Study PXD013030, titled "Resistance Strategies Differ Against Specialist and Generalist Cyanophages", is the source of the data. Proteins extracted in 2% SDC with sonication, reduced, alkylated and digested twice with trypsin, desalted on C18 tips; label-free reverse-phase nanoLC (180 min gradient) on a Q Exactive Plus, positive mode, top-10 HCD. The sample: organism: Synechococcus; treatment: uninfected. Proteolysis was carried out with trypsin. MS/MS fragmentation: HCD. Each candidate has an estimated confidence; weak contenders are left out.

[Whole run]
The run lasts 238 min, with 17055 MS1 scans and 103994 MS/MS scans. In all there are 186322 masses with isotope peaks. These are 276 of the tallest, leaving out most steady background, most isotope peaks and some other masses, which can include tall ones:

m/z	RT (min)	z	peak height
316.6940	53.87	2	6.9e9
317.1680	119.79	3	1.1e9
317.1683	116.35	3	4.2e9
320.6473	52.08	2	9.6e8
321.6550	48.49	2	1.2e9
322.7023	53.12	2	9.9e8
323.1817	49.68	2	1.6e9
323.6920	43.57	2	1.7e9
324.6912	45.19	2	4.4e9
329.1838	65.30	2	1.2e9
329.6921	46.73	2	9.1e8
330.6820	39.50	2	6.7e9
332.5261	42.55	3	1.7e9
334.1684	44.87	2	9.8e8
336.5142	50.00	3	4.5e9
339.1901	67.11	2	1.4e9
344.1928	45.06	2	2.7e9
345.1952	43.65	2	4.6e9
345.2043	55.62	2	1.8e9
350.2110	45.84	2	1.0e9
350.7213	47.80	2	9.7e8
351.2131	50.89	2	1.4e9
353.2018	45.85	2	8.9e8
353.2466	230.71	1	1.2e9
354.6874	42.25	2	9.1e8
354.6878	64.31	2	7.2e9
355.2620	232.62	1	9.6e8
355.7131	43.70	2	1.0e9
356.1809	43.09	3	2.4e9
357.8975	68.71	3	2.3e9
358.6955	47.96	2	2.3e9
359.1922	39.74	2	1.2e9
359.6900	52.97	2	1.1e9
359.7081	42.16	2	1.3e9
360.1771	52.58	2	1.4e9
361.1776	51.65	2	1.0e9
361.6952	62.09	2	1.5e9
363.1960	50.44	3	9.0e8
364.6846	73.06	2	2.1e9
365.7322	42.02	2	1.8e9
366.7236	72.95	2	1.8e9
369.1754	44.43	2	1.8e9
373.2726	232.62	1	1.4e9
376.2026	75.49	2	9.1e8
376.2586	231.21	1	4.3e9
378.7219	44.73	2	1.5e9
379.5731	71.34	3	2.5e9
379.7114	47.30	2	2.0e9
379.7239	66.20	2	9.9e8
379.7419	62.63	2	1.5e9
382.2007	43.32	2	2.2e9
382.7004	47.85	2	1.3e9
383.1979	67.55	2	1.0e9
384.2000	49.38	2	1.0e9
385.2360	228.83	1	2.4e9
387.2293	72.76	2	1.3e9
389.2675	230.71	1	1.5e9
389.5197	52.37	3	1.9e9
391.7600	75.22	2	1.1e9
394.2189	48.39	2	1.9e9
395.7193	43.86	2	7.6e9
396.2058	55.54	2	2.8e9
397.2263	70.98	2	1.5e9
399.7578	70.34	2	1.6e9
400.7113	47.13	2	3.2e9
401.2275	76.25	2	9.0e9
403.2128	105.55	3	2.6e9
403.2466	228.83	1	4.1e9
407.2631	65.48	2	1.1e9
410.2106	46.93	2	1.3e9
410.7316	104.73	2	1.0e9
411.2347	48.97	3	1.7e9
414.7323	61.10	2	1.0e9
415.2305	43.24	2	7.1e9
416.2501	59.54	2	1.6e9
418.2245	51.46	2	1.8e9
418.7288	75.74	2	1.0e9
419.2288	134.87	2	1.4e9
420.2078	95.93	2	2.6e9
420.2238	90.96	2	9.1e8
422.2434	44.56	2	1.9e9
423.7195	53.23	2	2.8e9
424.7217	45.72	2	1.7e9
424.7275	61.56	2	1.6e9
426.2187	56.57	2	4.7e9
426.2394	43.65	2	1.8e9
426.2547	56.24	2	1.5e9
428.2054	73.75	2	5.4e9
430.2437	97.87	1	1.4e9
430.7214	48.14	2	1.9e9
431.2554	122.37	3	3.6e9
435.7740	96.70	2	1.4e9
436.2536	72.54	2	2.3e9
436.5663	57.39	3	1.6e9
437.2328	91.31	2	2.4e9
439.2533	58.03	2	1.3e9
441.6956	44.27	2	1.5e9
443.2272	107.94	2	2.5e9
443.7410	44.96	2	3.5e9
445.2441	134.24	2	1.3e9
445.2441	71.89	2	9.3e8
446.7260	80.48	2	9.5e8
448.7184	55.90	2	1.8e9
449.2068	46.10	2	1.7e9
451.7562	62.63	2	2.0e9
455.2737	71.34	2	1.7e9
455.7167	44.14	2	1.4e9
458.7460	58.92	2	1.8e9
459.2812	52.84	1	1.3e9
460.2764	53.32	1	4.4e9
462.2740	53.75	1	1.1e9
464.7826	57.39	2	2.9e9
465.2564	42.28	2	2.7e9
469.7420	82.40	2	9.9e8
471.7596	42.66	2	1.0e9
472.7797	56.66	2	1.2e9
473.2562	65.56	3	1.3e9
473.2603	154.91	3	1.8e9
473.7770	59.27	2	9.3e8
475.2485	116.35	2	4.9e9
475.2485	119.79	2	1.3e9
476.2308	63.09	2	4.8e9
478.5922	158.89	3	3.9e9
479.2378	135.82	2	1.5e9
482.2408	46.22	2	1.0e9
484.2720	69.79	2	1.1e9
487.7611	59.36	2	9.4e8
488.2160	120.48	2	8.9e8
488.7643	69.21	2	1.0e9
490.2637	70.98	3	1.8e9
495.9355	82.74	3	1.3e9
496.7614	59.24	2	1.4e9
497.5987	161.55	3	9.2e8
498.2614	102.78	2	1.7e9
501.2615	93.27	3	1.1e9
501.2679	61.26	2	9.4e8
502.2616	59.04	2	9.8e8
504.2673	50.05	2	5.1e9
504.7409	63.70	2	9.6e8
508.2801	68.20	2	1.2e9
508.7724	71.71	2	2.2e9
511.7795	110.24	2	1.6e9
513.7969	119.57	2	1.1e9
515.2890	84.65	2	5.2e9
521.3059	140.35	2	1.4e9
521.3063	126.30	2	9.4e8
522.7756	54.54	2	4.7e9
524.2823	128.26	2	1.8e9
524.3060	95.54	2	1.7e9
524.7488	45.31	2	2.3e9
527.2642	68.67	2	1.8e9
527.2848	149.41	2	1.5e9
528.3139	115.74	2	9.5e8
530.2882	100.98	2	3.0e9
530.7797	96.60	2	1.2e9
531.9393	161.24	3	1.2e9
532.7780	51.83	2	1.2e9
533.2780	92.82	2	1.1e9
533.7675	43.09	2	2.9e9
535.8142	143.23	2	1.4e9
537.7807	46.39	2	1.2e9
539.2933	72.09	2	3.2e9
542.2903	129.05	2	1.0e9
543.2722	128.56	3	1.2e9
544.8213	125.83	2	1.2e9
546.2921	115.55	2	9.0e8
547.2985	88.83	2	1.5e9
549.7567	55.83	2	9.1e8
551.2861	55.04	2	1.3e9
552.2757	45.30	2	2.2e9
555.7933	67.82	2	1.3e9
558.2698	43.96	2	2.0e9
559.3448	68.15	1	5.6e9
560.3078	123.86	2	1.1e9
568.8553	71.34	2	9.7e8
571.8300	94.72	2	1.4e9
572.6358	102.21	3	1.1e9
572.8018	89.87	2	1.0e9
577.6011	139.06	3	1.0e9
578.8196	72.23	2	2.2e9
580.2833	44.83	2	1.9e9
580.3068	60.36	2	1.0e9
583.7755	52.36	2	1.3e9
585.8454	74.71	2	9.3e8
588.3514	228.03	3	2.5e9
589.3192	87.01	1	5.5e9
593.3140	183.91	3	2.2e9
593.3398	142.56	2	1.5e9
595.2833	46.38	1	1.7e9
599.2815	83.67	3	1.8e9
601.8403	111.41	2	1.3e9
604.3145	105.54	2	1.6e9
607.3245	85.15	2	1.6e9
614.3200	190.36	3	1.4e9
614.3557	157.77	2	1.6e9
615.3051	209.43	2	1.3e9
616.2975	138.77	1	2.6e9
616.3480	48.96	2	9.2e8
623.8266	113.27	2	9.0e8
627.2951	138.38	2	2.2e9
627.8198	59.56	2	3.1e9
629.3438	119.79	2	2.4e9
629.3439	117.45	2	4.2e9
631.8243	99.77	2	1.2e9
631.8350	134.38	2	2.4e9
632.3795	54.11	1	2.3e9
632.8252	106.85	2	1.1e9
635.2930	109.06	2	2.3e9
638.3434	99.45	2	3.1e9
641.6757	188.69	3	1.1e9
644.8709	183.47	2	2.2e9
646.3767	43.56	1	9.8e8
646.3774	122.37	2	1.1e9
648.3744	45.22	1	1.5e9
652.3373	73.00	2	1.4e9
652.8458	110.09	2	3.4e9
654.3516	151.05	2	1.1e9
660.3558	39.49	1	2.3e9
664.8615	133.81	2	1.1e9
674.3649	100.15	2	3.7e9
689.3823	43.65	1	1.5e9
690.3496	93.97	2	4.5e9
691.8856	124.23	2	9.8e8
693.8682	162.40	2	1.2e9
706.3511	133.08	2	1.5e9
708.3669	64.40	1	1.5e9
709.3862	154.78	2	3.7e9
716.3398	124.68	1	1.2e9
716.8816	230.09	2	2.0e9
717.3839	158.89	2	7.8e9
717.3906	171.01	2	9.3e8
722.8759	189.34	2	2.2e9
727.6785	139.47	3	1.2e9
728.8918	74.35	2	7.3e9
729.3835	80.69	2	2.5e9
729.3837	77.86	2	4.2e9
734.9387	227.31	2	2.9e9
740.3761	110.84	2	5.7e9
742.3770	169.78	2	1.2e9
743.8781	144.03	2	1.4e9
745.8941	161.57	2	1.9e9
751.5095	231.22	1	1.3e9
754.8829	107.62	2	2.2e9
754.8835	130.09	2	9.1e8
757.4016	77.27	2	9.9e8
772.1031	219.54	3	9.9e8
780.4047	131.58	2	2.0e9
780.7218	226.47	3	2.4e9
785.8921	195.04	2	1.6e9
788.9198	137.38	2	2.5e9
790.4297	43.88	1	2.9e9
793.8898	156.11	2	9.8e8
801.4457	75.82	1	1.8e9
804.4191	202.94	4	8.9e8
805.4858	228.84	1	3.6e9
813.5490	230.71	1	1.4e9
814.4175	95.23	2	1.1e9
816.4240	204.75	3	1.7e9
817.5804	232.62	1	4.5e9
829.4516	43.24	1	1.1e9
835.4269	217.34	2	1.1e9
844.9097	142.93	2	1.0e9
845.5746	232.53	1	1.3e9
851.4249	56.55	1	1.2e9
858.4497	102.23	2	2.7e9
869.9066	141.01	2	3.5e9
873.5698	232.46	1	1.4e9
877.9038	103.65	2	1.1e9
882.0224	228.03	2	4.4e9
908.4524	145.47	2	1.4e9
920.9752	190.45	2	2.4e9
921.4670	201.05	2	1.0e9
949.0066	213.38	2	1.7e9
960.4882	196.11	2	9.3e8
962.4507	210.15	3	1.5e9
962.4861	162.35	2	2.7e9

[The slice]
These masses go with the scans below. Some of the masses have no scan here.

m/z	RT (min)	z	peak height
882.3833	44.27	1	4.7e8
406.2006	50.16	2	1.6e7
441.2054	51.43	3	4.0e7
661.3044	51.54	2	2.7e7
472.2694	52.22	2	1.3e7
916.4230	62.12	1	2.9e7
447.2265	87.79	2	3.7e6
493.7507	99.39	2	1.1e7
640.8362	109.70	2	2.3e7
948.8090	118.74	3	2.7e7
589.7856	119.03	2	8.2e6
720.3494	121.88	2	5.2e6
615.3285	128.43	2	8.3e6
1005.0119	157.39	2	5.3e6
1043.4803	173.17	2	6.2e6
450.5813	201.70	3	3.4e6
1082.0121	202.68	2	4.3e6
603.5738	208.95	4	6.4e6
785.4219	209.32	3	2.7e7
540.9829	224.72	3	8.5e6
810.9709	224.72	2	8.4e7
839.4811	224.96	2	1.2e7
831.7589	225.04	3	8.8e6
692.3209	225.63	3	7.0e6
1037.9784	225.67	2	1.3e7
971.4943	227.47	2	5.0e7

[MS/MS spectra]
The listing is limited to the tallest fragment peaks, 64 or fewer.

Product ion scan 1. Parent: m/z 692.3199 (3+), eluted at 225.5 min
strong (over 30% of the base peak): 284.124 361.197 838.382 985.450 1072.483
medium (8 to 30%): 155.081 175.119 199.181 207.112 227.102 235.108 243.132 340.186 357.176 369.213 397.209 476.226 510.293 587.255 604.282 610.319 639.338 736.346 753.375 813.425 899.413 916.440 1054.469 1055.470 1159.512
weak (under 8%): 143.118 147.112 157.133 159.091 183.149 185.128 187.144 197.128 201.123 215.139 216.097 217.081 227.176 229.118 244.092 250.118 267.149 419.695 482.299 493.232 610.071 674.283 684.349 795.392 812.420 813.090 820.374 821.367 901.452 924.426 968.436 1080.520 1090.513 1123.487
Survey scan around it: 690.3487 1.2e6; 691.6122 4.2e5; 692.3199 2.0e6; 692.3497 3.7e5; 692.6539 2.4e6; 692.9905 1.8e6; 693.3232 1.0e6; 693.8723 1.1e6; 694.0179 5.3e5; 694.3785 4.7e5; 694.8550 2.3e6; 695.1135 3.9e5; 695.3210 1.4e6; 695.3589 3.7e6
Best candidate: GPEILENYSSFFSQDWR (0.99)
Assigned peaks: y1 175.12; y2 361.20; y3 476.23; y4 604.28; y6 838.38; y6++ 419.70; y7 985.45; y7++ 493.23; y8 1072.48; y9 1159.51; b2 155.08; b3 284.12; b4 397.21; b5 510.29; b6 639.34; b7 753.38; b8 916.44; y4-NH3 587.26; y5-NH3 674.28; y6-H2O 820.37; y8-H2O 1054.47; b7-NH3 736.35; b8-NH3 899.41; a4 369.21; a5 482.30; internal IL-CO 199.18; internal SF-CO 207.11; internal EI-CO 215.14; internal SQ 216.10; internal PE 227.10; internal IL 227.18; internal SF 235.11; internal EI 243.13; internal EN 244.09; internal PEI 340.19; internal LEN 357.18; imm(W) 159.09; y8-H2O iso1 1055.47

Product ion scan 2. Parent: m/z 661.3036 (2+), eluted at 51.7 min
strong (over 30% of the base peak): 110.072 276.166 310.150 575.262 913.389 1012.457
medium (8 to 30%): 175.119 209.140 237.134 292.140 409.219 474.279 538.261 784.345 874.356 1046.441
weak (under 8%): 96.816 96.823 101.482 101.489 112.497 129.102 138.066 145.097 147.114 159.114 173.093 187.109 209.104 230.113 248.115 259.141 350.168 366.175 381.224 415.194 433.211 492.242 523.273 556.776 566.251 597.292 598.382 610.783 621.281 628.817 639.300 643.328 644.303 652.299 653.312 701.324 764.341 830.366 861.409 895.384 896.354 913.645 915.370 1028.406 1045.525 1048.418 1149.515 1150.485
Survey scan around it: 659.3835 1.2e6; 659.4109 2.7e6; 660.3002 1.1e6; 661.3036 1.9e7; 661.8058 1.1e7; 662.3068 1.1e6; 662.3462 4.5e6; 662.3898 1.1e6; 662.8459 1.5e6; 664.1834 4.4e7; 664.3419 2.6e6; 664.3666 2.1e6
Best candidate: TAHVEYETDTR (0.99)
Assigned peaks: y1 175.12; y2 276.17; y4 492.24; y5 621.28; y6 784.35; y7 913.39; y8 1012.46; y9 1149.52; y9++ 575.26; y10++ 610.78; b2 173.09; b3 310.15; b4 409.22; b5 538.26; b6 701.32; b7 830.37; b9 1046.44; y2-NH3 259.14; y7-H2O 895.38; y7-NH3 896.35; y9-H2O++ 566.25; b3-H2O 292.14; a2 145.10; a4 381.22; prec-H2O++ 652.30; internal AH 209.10; internal HV-CO 209.14; internal HV 237.13; internal HVE 366.18; imm(H) 110.07

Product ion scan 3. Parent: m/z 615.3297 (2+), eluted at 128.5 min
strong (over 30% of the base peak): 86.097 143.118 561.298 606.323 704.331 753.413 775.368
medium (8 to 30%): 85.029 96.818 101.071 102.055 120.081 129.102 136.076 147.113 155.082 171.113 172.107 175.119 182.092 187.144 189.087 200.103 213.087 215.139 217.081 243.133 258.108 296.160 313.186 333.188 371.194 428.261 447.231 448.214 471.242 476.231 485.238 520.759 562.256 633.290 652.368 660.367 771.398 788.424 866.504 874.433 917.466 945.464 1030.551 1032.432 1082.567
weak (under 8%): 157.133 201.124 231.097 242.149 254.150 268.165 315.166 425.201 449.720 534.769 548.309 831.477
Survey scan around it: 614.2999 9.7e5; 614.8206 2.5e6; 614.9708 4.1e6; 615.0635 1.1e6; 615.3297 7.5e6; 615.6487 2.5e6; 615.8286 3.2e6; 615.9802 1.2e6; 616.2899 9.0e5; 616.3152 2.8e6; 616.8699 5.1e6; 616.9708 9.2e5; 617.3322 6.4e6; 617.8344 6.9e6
Best candidate: QALEQVLDASR (0.99)
Assigned peaks: y1 175.12; y3 333.19; y4 448.21; y5 561.30; y6 660.37; y7 788.42; y8 917.47; y9 1030.55; b2 200.10; b3 313.19; y7-NH3 771.40; b2-H2O 182.09; b3-NH3 296.16; b4-NH3 425.20; a1 101.07; a2 172.11; prec-H2O++ 606.32; internal LE-CO 215.14; internal LE 243.13; internal EQ 258.11; internal LEQ 371.19; imm(L/I) 86.10; imm(E) 102.06

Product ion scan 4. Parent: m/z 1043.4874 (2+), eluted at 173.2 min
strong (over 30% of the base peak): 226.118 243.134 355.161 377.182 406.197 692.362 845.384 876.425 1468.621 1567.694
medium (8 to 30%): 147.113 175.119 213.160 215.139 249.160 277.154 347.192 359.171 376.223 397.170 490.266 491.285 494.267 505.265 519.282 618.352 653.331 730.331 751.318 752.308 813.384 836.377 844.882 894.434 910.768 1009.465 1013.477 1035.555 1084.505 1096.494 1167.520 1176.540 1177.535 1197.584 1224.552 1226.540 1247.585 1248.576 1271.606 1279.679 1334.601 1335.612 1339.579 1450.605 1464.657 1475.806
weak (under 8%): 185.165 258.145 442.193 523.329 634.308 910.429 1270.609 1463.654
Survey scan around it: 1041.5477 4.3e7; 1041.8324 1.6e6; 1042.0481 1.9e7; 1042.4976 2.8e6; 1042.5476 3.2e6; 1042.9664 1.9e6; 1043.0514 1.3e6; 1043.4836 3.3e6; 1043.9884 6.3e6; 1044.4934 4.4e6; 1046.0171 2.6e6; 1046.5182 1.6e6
Best candidate: IEYIVEDGASDW(ox)PTFAEK (0.90)
Assigned peaks: y1 147.11; y3 347.19; y6 692.36; y7 894.43; y8 1009.47; y9 1096.49; y11 1224.55; y12 1339.58; y13 1468.62; y14 1567.69; b2 243.13; b3 406.20; b4 519.28; b5 618.35; y2-H2O 258.15; y7-H2O 876.43; y13-H2O 1450.61; a2 215.14; a4 491.29; internal IV-CO 185.17; internal IV 213.16; internal YI-CO 249.16; internal YI 277.15; internal YIV 376.22; internal EYIV 505.27

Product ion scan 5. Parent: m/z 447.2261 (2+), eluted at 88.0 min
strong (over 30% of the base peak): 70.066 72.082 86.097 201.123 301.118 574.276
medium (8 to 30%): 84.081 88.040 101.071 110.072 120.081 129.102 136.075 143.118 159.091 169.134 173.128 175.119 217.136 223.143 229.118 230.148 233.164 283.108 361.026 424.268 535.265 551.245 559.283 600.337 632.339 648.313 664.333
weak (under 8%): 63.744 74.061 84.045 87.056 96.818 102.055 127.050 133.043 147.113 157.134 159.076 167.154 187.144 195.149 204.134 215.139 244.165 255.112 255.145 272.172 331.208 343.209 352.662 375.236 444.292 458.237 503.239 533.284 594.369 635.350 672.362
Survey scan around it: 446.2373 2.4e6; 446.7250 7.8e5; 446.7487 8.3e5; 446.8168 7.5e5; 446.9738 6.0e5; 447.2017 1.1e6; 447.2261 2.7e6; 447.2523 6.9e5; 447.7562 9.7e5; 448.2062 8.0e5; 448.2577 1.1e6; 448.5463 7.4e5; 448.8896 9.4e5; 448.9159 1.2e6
Best candidate: unassigned

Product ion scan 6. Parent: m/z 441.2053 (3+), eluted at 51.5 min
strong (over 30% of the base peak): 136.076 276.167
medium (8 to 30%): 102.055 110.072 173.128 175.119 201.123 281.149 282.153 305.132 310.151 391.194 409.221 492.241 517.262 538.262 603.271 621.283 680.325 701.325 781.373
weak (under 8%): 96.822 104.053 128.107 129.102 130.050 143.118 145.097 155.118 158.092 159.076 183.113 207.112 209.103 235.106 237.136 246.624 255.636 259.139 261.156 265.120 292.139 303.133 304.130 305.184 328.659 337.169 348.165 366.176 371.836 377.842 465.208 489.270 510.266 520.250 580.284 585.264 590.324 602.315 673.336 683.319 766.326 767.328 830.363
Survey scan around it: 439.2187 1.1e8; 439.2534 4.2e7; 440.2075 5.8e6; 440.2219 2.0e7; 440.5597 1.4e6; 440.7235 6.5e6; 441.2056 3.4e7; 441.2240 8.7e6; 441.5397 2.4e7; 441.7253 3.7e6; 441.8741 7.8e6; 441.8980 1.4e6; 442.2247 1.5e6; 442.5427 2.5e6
Same neutral mass as scan 2, in a different charge state and at about the same time. Recurring here: scan 2's b4, b5, b6, b7, y1, y2, y4 and y5.
Best candidate: TAHVEYETDTR (0.99)
Assigned peaks: y1 175.12; y2 276.17; y3 391.19; y4 492.24; y4++ 246.62; y5 621.28; b3 310.15; b4 409.22; b5 538.26; b6 701.33; b7 830.36; y1-NH3 158.09; y2-NH3 259.14; y5-H2O 603.27; y6-NH3 767.33; b3-H2O 292.14; b5-H2O 520.25; b6-H2O 683.32; a2 145.10; a3 282.15; a5 510.27; internal AH 209.10; internal HV 237.14; internal HVE-H2O 348.17; internal HVE 366.18; imm(E) 102.06; imm(H) 110.07; imm(Y) 136.08

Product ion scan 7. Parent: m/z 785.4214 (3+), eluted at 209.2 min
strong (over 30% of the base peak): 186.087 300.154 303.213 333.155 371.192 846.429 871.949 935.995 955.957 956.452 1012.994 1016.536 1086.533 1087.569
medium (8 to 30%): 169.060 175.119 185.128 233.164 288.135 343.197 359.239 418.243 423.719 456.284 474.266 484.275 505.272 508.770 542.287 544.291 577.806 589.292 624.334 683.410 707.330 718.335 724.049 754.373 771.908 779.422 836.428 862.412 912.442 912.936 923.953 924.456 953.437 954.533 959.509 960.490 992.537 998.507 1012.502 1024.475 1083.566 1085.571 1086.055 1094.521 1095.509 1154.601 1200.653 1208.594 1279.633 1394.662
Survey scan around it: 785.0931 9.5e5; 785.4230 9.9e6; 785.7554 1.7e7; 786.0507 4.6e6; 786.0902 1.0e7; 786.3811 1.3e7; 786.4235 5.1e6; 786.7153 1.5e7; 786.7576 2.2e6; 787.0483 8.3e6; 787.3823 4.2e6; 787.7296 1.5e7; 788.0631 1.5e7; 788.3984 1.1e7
Best candidate: ALDAIKAEAAEAIAGLKEDDAIR (0.99)
Assigned peaks: y1 175.12; y3 359.24; y4 474.27; y5 589.29; y6 718.34; y7 846.43; y7++ 423.72; y8 959.51; y9 1016.54; y9++ 508.77; y10 1087.57; y10++ 544.29; y11 1200.65; y15++ 771.91; y16++ 836.43; y17++ 871.95; y18++ 936.00; y19++ 992.54; y21++ 1085.57; y21+++ 724.05; b2 185.13; b3 300.15; b4 371.19; b5 484.28; b7 683.41; b10 954.53; b11 1083.57; b11++ 542.29; b12 1154.60; b12++ 577.81; b20++ 998.51; a4 343.20; a5 456.28; prec-H2O+++ 779.42

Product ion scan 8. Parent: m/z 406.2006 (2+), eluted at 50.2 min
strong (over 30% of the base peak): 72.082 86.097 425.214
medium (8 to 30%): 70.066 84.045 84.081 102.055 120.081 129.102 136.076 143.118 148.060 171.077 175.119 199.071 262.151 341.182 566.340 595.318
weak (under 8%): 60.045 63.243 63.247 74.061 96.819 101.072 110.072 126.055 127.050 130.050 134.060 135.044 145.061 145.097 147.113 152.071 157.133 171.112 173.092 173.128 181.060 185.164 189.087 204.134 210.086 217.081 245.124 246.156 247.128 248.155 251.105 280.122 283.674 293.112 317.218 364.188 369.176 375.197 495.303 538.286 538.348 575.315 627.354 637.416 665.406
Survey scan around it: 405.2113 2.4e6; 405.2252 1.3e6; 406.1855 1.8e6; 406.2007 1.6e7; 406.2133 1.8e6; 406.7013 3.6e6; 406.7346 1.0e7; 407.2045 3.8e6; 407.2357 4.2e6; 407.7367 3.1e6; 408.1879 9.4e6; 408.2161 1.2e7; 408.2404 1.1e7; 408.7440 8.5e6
Best candidate: ESGLYSR (0.85)
Assigned peaks: y1 175.12; y2 262.15; y3 425.21; y5 595.32; b2 217.08; y2-NH3 245.12; b2-H2O 199.07; b4-H2O 369.18; a1 102.06; a2 189.09; internal SG-H2O 127.05; internal GL-CO 143.12; internal SG 145.06; internal GL 171.11; internal LYS 364.19; imm(S) 60.05; imm(E-H2O) 84.05; imm(L/I) 86.10; imm(Y) 136.08

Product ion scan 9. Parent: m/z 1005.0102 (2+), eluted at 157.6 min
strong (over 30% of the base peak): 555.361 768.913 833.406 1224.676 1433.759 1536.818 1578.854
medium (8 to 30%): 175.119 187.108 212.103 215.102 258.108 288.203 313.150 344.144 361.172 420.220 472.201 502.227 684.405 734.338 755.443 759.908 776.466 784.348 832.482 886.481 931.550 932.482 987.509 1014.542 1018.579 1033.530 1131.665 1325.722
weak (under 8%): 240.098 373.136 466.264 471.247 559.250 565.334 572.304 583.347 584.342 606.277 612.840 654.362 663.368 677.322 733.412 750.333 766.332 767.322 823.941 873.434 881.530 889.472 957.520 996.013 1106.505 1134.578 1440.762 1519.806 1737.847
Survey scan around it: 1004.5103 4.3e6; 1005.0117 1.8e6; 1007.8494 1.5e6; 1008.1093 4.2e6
Best candidate: VDEQPNTPLGAMAEPAVIR picked at isotope +1 (0.99)
Assigned peaks: y1 175.12; y2 288.20; y5 555.36; y6 684.41; y7 755.44; y8 886.48; y9 957.52; y10 1014.54; y12 1224.68; y12++ 612.84; y13 1325.72; y13++ 663.37; y15 1536.82; y15++ 768.91; b2 215.10; b3 344.14; b4 472.20; b7 784.35; y13-H2O++ 654.36; y15-NH3 1519.81; y15-H2O++ 759.91; y16-H2O++ 823.94; b7-H2O 766.33; b7-NH3 767.32; a2 187.11; internal PN 212.10; internal EQ-H2O 240.10; internal EQ 258.11; internal PNT 313.15; internal DEQ 373.14

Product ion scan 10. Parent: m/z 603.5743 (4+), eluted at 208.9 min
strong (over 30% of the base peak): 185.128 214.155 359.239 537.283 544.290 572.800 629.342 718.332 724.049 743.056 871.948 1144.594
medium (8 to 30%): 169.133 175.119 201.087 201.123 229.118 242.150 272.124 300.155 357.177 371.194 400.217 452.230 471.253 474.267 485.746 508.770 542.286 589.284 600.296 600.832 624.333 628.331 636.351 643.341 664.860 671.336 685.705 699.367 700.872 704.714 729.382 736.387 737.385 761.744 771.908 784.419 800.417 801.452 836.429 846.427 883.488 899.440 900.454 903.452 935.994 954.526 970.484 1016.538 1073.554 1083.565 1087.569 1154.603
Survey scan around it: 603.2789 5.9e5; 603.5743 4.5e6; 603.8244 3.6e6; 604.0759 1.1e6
Against scan 7, the neutral mass is about 57.03 Da heavier. The peaks in common include that scan's b10, b11, b11++, b12, y1, y3, y4 and y6. Moved by the same mass, divided by the ion's charge: that scan's y7 to 903.45, y7++ to 452.23, y8 to 1016.54, y9 to 1073.55, y9++ to 537.28.
Best candidate: ALDAIKAEAAEAIAGLK(cam)EDDAIR (0.75)
Assigned peaks: y1 175.12; y3 359.24; y4 474.27; y6 718.33; y7 903.45; y7++ 452.23; y8 1016.54; y8++ 508.77; y9 1073.55; y9++ 537.28; y10 1144.59; y10++ 572.80; y11++ 629.34; y12++ 664.86; y13++ 729.38; y15++ 800.42; y17++ 900.45; y18+++ 643.34; y20+++ 704.71; y21+++ 743.06; b2 185.13; b3 300.16; b4 371.19; b9 883.49; b10 954.53; b11 1083.57; b11++ 542.29; b12 1154.60; internal AE 201.09; internal LD-CO 201.12; internal LD 229.12; internal IAG 242.15; internal AEA 272.12; internal KAEA 400.22

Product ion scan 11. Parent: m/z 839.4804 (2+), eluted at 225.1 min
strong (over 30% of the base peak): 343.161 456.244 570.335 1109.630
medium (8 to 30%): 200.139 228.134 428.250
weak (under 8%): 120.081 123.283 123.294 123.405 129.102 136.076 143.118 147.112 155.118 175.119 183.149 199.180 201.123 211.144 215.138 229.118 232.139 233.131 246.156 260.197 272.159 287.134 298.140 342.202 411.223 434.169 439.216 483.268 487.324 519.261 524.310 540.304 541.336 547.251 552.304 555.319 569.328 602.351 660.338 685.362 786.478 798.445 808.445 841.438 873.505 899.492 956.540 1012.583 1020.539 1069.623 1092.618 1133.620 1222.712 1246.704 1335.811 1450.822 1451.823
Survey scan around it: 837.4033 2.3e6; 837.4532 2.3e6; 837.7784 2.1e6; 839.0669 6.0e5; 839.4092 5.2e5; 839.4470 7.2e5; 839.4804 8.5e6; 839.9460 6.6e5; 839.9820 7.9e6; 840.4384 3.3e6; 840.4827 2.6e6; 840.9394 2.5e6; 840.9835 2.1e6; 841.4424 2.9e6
Best candidate: (cam)-GIDLLPLTIDPLQGR (0.65)
Assigned peaks: y1 175.12; y2 232.14; y5 570.34; y6 685.36; y7 798.45; y8 899.49; y9 1012.58; y10 1109.63; y10++ 555.32; y11 1222.71; y13 1450.82; b2 228.13; b3 343.16; b4 456.24; b5 569.33; a2 200.14; a4 428.25; a5 541.34; internal LP-CO 183.15; internal ID-CO 201.12; internal LP 211.14; internal LT 215.14; internal ID 229.12; internal IDL 342.20; internal PLTID 540.30; y13 iso1 1451.82

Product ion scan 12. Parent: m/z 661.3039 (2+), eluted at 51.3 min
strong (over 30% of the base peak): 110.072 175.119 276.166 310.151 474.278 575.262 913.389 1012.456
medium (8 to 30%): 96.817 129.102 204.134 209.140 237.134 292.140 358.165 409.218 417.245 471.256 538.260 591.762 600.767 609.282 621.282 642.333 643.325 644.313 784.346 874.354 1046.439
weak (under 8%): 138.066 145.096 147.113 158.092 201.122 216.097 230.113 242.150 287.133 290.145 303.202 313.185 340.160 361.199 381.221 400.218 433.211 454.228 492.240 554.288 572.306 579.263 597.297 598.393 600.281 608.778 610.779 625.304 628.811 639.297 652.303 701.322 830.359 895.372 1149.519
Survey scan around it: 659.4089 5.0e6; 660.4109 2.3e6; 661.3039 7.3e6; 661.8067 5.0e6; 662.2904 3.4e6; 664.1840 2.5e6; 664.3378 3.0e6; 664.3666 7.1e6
The same precursor as scan 2 and at about the same time. Recurring here: scan 2's y4, y5, y6, y7, y8, y9, y9++ and y10++.
Best candidate: TAHVEYETDTR (0.99)
Assigned peaks: y1 175.12; y2 276.17; y4 492.24; y5 621.28; y6 784.35; y7 913.39; y8 1012.46; y9 1149.52; y9++ 575.26; y10++ 610.78; b3 310.15; b4 409.22; b5 538.26; b6 701.32; b7 830.36; b9 1046.44; y1-NH3 158.09; y7-H2O 895.37; b3-H2O 292.14; a2 145.10; a4 381.22; prec-H2O++ 652.30; internal HV-CO 209.14; internal HV 237.13; imm(H) 110.07

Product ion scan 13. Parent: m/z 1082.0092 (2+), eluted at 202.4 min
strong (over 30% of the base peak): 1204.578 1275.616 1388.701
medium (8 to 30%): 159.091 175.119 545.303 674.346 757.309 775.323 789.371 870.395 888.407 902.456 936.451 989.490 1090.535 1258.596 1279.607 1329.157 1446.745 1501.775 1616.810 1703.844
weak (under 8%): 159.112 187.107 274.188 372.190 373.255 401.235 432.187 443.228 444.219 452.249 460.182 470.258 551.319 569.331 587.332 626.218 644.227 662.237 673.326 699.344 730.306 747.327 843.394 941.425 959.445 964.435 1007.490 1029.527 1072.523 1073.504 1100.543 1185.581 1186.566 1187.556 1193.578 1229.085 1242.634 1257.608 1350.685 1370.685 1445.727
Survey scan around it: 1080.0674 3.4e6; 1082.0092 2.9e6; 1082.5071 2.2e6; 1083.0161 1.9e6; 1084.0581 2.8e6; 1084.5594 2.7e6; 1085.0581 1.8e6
Best candidate: GTDWSDLIANTSLDEGDVVR (0.99)
Assigned peaks: y1 175.12; y2 274.19; y3 373.26; y5 545.30; y6 674.35; y7 789.37; y8 902.46; y9 989.49; y10 1090.54; y11 1204.58; y12 1275.62; y13 1388.70; y14 1501.78; y15 1616.81; y16 1703.84; b4 460.18; b6 662.24; b7 775.32; b8 888.41; b9 959.45; y10-H2O 1072.52; y11-H2O 1186.57; y11-NH3 1187.56; y12-H2O 1257.61; y12-NH3 1258.60; y13-H2O 1370.69; y17-H2O++ 936.45; b6-H2O 644.23; b7-H2O 757.31; b8-H2O 870.40; a4 432.19; a7 747.33; imm(W) 159.09

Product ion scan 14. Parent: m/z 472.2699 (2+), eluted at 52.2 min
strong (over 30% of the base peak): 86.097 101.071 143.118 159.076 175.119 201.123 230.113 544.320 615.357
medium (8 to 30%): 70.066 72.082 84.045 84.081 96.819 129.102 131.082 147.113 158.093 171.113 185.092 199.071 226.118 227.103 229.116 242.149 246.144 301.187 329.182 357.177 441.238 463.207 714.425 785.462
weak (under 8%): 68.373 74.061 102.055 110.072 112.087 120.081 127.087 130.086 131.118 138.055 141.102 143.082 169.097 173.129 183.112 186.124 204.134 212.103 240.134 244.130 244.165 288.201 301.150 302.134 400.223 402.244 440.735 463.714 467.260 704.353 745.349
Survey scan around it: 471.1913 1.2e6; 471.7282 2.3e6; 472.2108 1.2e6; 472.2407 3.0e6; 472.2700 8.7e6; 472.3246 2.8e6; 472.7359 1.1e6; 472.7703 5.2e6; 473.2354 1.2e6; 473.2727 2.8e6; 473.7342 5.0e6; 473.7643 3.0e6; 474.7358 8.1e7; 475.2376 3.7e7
Best candidate: SAAVAAAQVR (0.99)
Assigned peaks: y1 175.12; y3 402.24; y5 544.32; y6 615.36; y7 714.43; y8 785.46; b2 159.08; b3 230.11; b4 329.18; b5 400.22; y1-NH3 158.09; b3-H2O 212.10; a2 131.08; a4 301.19; internal AA 143.08; internal AV-CO 143.12; internal AV 171.11; internal AAV 242.15; imm(V) 72.08; imm(Q-NH3) 84.05; imm(Q) 101.07; imm(R-NH3) 112.09

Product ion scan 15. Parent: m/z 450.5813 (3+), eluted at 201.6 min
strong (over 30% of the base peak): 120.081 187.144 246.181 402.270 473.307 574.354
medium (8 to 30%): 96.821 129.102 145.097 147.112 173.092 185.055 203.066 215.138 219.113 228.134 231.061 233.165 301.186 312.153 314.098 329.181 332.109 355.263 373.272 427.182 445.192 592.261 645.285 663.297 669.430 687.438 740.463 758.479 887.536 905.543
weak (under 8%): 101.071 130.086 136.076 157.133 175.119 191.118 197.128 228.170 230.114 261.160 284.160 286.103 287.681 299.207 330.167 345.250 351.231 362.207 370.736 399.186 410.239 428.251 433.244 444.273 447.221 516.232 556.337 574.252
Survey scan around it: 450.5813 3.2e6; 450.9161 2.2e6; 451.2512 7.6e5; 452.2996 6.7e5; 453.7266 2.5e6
Best candidate: DDTLFALTAGVVK (0.99)
Assigned peaks: y1 147.11; y2 246.18; y3 345.25; y4 402.27; y5 473.31; y6 574.35; y6++ 287.68; y7 687.44; y8 758.48; y9 905.54; b2 231.06; b3 332.11; b4 445.19; b5 592.26; b6 663.30; y1-H2O 129.10; y1-NH3 130.09; y2-H2O 228.17; y7-H2O 669.43; y8-H2O 740.46; y8-H2O++ 370.74; y9-H2O 887.54; y9-H2O++ 444.27; b3-H2O 314.10; b4-H2O 427.18; b5-H2O 574.25; b6-H2O 645.29; a2 203.07; internal TA-CO 145.10; internal TA 173.09; internal TL-CO 187.14; internal FA-CO 191.12; internal TL-H2O 197.13; internal TL 215.14; internal FA 219.11; internal AGV 228.13; internal TAG 230.11; internal LF-CO 233.17; internal LF 261.16; internal DTL-H2O 312.15; internal TAGV 329.18; internal DTL 330.17; internal TLF 362.21; internal TLFA 433.24; imm(F) 120.08

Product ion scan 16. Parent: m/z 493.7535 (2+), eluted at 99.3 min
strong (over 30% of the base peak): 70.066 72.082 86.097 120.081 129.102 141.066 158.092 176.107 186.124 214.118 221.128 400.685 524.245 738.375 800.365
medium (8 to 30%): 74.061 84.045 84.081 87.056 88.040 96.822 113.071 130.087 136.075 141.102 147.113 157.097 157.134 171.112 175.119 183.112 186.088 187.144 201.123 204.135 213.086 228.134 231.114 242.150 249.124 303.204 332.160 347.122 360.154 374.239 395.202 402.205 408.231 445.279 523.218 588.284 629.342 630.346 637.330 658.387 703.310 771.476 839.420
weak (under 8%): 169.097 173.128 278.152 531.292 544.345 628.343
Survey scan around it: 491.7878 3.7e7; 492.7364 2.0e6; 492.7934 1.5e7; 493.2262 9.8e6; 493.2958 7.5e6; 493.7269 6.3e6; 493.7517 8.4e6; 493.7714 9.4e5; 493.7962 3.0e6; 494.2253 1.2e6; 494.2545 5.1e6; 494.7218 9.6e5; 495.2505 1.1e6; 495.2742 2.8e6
Best candidate: FTTLEGYR (0.90)
Assigned peaks: y1 175.12; y3 395.20; y4 524.25; y5 637.33; y6 738.38; y7 839.42; b2 249.12; y1-NH3 158.09; b2-H2O 231.11; b3-H2O 332.16; a2 221.13; imm(T) 74.06; imm(E-H2O) 84.05; imm(L/I) 86.10; imm(F) 120.08; imm(Y) 136.08

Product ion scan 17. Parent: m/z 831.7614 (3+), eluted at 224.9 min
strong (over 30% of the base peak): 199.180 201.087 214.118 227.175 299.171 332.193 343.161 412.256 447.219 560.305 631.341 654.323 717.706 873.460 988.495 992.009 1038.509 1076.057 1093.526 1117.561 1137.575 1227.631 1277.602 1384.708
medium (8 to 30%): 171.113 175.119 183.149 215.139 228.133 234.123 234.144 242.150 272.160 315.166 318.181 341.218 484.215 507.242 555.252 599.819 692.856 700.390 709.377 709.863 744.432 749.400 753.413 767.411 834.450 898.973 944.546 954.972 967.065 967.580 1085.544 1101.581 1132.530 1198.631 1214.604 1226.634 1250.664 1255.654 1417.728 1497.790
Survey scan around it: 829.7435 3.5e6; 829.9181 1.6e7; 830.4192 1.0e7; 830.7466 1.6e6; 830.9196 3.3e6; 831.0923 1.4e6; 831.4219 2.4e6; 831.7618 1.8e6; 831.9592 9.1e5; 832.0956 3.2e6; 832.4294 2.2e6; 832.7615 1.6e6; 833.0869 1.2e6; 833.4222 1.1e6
Best candidate: AAAEPAWEAVIGLETHVQLGTDSK (0.99)
Assigned peaks: y2 234.14; y5 507.24; y11 1214.60; y13 1384.71; y13++ 692.86; y14 1497.79; y14++ 749.40; y16++ 834.45; y17++ 898.97; y18++ 992.01; y20++ 1076.06; b3 214.12; b4 343.16; a4 315.17; internal LGT 272.16; internal QLG 299.17; internal VQL 341.22; internal PAWEA 555.25; internal PAWEAV 654.32

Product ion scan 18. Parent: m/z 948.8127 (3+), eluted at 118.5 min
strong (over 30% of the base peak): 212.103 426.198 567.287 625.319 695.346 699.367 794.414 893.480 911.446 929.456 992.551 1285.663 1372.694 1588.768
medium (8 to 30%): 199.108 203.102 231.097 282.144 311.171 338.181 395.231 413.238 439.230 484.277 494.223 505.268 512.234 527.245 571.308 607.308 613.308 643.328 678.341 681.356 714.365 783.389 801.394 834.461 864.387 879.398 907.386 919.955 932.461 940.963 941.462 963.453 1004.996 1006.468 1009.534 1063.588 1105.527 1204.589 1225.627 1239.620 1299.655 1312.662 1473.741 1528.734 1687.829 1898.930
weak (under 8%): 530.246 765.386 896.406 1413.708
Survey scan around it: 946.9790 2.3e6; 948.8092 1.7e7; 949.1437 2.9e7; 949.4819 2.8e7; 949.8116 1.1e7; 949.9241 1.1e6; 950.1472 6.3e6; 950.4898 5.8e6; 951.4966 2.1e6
Best candidate: none found

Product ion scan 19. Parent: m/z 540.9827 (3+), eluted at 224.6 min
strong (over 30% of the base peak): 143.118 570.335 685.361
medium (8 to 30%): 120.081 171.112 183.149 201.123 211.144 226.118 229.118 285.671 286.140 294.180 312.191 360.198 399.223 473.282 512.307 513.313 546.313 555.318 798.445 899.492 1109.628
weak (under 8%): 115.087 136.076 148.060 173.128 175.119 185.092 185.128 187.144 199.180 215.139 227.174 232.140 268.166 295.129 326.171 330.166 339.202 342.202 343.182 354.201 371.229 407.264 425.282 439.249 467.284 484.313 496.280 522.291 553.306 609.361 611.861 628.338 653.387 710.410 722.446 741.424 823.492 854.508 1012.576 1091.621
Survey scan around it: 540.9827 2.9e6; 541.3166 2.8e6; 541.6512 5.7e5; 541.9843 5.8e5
Best candidate: GIDLLPLTIDPLQGR (0.99)
Assigned peaks: y1 175.12; y2 232.14; y3 360.20; y4 473.28; y5 570.34; y5++ 285.67; y6 685.36; y6++ 343.18; y7 798.45; y8 899.49; y9 1012.58; y10 1109.63; y10++ 555.32; y11++ 611.86; b2 171.11; b3 286.14; b4 399.22; b5 512.31; b6 609.36; b7 722.45; b8 823.49; y5-NH3 553.31; y10-H2O 1091.62; y10-H2O++ 546.31; a2 143.12; a4 371.23; a5 484.31; internal LP-CO 183.15; internal LT-CO 187.14; internal LL-CO 199.18; internal ID-CO 201.12; internal LP 211.14; internal LT 215.14; internal LL 227.17; internal ID 229.12; internal PLT-H2O 294.18; internal PLT 312.19; internal IDP 326.17; internal TID 330.17; internal PLQ 339.20; internal IDL 342.20

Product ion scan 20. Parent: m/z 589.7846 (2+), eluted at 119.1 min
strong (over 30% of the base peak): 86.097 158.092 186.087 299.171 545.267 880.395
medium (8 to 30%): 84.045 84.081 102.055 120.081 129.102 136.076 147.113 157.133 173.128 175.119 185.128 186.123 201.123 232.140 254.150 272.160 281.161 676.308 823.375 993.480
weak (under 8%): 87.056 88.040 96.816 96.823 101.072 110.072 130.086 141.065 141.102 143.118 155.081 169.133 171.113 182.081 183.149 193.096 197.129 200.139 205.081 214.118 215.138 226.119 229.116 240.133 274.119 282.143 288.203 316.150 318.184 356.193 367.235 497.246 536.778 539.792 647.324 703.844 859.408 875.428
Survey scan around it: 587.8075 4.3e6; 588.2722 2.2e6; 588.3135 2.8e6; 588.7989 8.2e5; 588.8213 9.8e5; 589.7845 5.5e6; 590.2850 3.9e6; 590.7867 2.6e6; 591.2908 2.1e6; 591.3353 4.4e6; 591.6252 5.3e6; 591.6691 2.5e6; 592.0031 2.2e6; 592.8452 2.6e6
Best candidate: NAIGFMPTDGR (0.99)
Assigned peaks: y1 175.12; y2 232.14; y5 545.27; y6 676.31; y7 823.38; y8 880.40; y9 993.48; y9++ 497.25; b2 186.09; b3 299.17; b4 356.19; b3-H2O 281.16; b3-NH3 282.14; a1 87.06; a2 158.09; internal IG-CO 143.12; internal AI-CO 157.13; internal IG 171.11; internal AI 185.13; imm(L/I) 86.10; imm(D) 88.04; imm(F) 120.08

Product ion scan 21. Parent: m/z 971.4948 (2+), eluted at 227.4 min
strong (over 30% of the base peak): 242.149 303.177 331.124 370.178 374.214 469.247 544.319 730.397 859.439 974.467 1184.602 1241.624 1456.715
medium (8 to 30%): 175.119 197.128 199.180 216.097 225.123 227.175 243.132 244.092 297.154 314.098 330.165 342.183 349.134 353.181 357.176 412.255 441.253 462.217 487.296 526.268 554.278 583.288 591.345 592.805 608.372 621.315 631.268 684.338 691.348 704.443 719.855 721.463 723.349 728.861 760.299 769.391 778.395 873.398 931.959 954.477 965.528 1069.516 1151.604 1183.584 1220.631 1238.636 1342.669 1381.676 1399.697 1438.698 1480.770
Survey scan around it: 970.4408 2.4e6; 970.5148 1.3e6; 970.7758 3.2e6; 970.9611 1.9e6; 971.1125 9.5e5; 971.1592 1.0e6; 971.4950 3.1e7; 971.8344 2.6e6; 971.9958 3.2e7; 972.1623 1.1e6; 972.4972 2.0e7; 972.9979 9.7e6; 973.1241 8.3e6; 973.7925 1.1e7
Best candidate: LLANPVIEDWSLELQDS (0.99)
Assigned peaks: y3 349.13; y4 462.22; b2 227.18; b4 412.26; b6 608.37; b7 721.46; b9 965.53; b10 1151.60; b11 1238.64; b13 1480.77; y3-H2O 331.12; b6-NH3 591.35; b11-H2O 1220.63; a2 199.18

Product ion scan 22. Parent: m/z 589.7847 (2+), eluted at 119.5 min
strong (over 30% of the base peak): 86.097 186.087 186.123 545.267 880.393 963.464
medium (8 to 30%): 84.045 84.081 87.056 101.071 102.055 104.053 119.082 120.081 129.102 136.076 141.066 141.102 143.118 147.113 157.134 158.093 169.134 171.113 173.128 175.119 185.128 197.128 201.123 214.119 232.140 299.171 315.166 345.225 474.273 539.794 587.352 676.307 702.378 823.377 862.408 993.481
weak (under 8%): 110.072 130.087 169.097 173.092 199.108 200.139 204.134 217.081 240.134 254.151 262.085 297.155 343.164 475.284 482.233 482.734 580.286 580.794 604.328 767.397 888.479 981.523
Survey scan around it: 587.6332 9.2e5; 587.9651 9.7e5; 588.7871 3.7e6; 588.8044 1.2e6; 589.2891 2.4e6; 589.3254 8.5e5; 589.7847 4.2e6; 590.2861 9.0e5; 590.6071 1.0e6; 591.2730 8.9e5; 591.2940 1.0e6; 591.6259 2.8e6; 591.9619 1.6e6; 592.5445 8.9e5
Same precursor as scan 20 and at about the same time. The peaks in common include scan 20's b3, y1, y2, y5, y6, y7, y8 and y9.
Best candidate: NAIGFMPTDGR (0.99)
Assigned peaks: y1 175.12; y2 232.14; y5 545.27; y6 676.31; y7 823.38; y8 880.39; y9 993.48; b2 186.09; b3 299.17; a1 87.06; a2 158.09; internal IG-CO 143.12; internal AI-CO 157.13; internal IG 171.11; internal AI 185.13; internal PT 199.11; internal TD 217.08; imm(L/I) 86.10; imm(M) 104.05; imm(F) 120.08
Likely also present: GGVTC(cam)DLEGLR, charge 2, m/z 588.79; its peaks: b3 214.12; b4 315.17; y3 345.23; y5 587.35; y6 702.38; y7 862.41

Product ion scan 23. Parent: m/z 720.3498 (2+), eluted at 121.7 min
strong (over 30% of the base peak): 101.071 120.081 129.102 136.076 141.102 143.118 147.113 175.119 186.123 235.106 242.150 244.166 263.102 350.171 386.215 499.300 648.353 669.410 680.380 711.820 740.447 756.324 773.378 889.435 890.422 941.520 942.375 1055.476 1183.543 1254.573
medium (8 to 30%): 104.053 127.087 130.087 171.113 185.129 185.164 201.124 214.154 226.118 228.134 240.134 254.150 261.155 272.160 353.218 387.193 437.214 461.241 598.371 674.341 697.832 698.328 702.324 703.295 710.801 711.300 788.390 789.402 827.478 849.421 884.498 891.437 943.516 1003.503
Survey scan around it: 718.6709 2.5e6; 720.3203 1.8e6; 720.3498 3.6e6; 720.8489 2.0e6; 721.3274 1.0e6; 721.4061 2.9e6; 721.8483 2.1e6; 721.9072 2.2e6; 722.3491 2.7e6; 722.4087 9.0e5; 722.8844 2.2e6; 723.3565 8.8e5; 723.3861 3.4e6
Best candidate: K(cam)AQLGEGFDFDR (0.65); else (cam)-KAQLGEGFDFDR (0.25)
Localization is not certain.
Assigned peaks for the first candidate: y1 175.12; y3 437.21; y6 756.32; y9 1055.48; y10 1183.54; y11 1254.57; b9 1003.50; b2-NH3 240.13; imm(Q) 101.07; imm(F) 120.08

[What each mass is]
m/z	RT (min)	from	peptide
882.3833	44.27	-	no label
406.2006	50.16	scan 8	ESGLYSR
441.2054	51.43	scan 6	TAHVEYETDTR
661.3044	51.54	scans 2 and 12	TAHVEYETDTR
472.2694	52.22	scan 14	SAAVAAAQVR
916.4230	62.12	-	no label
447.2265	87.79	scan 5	no label
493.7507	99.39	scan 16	FTTLEGYR
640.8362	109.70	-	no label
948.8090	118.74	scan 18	no label
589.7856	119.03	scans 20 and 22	NAIGFMPTDGR
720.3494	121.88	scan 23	K(cam)AQLGEGFDFDR (site uncertain)
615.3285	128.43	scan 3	QALEQVLDASR
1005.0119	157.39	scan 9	VDEQPNTPLGAMAEPAVIR picked at isotope +1
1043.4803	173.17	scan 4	IEYIVEDGASDW(ox)PTFAEK
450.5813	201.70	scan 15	DDTLFALTAGVVK
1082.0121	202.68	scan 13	GTDWSDLIANTSLDEGDVVR
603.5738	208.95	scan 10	ALDAIKAEAAEAIAGLK(cam)EDDAIR (uncertain)
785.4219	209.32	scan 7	ALDAIKAEAAEAIAGLKEDDAIR
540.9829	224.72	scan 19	GIDLLPLTIDPLQGR
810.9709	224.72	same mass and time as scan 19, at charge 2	GIDLLPLTIDPLQGR
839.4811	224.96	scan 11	(cam)-GIDLLPLTIDPLQGR (uncertain)
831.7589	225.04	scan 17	AAAEPAWEAVIGLETHVQLGTDSK
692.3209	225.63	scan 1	GPEILENYSSFFSQDWR
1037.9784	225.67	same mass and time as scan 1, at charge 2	GPEILENYSSFFSQDWR
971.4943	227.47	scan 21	LLANPVIEDWSLELQDS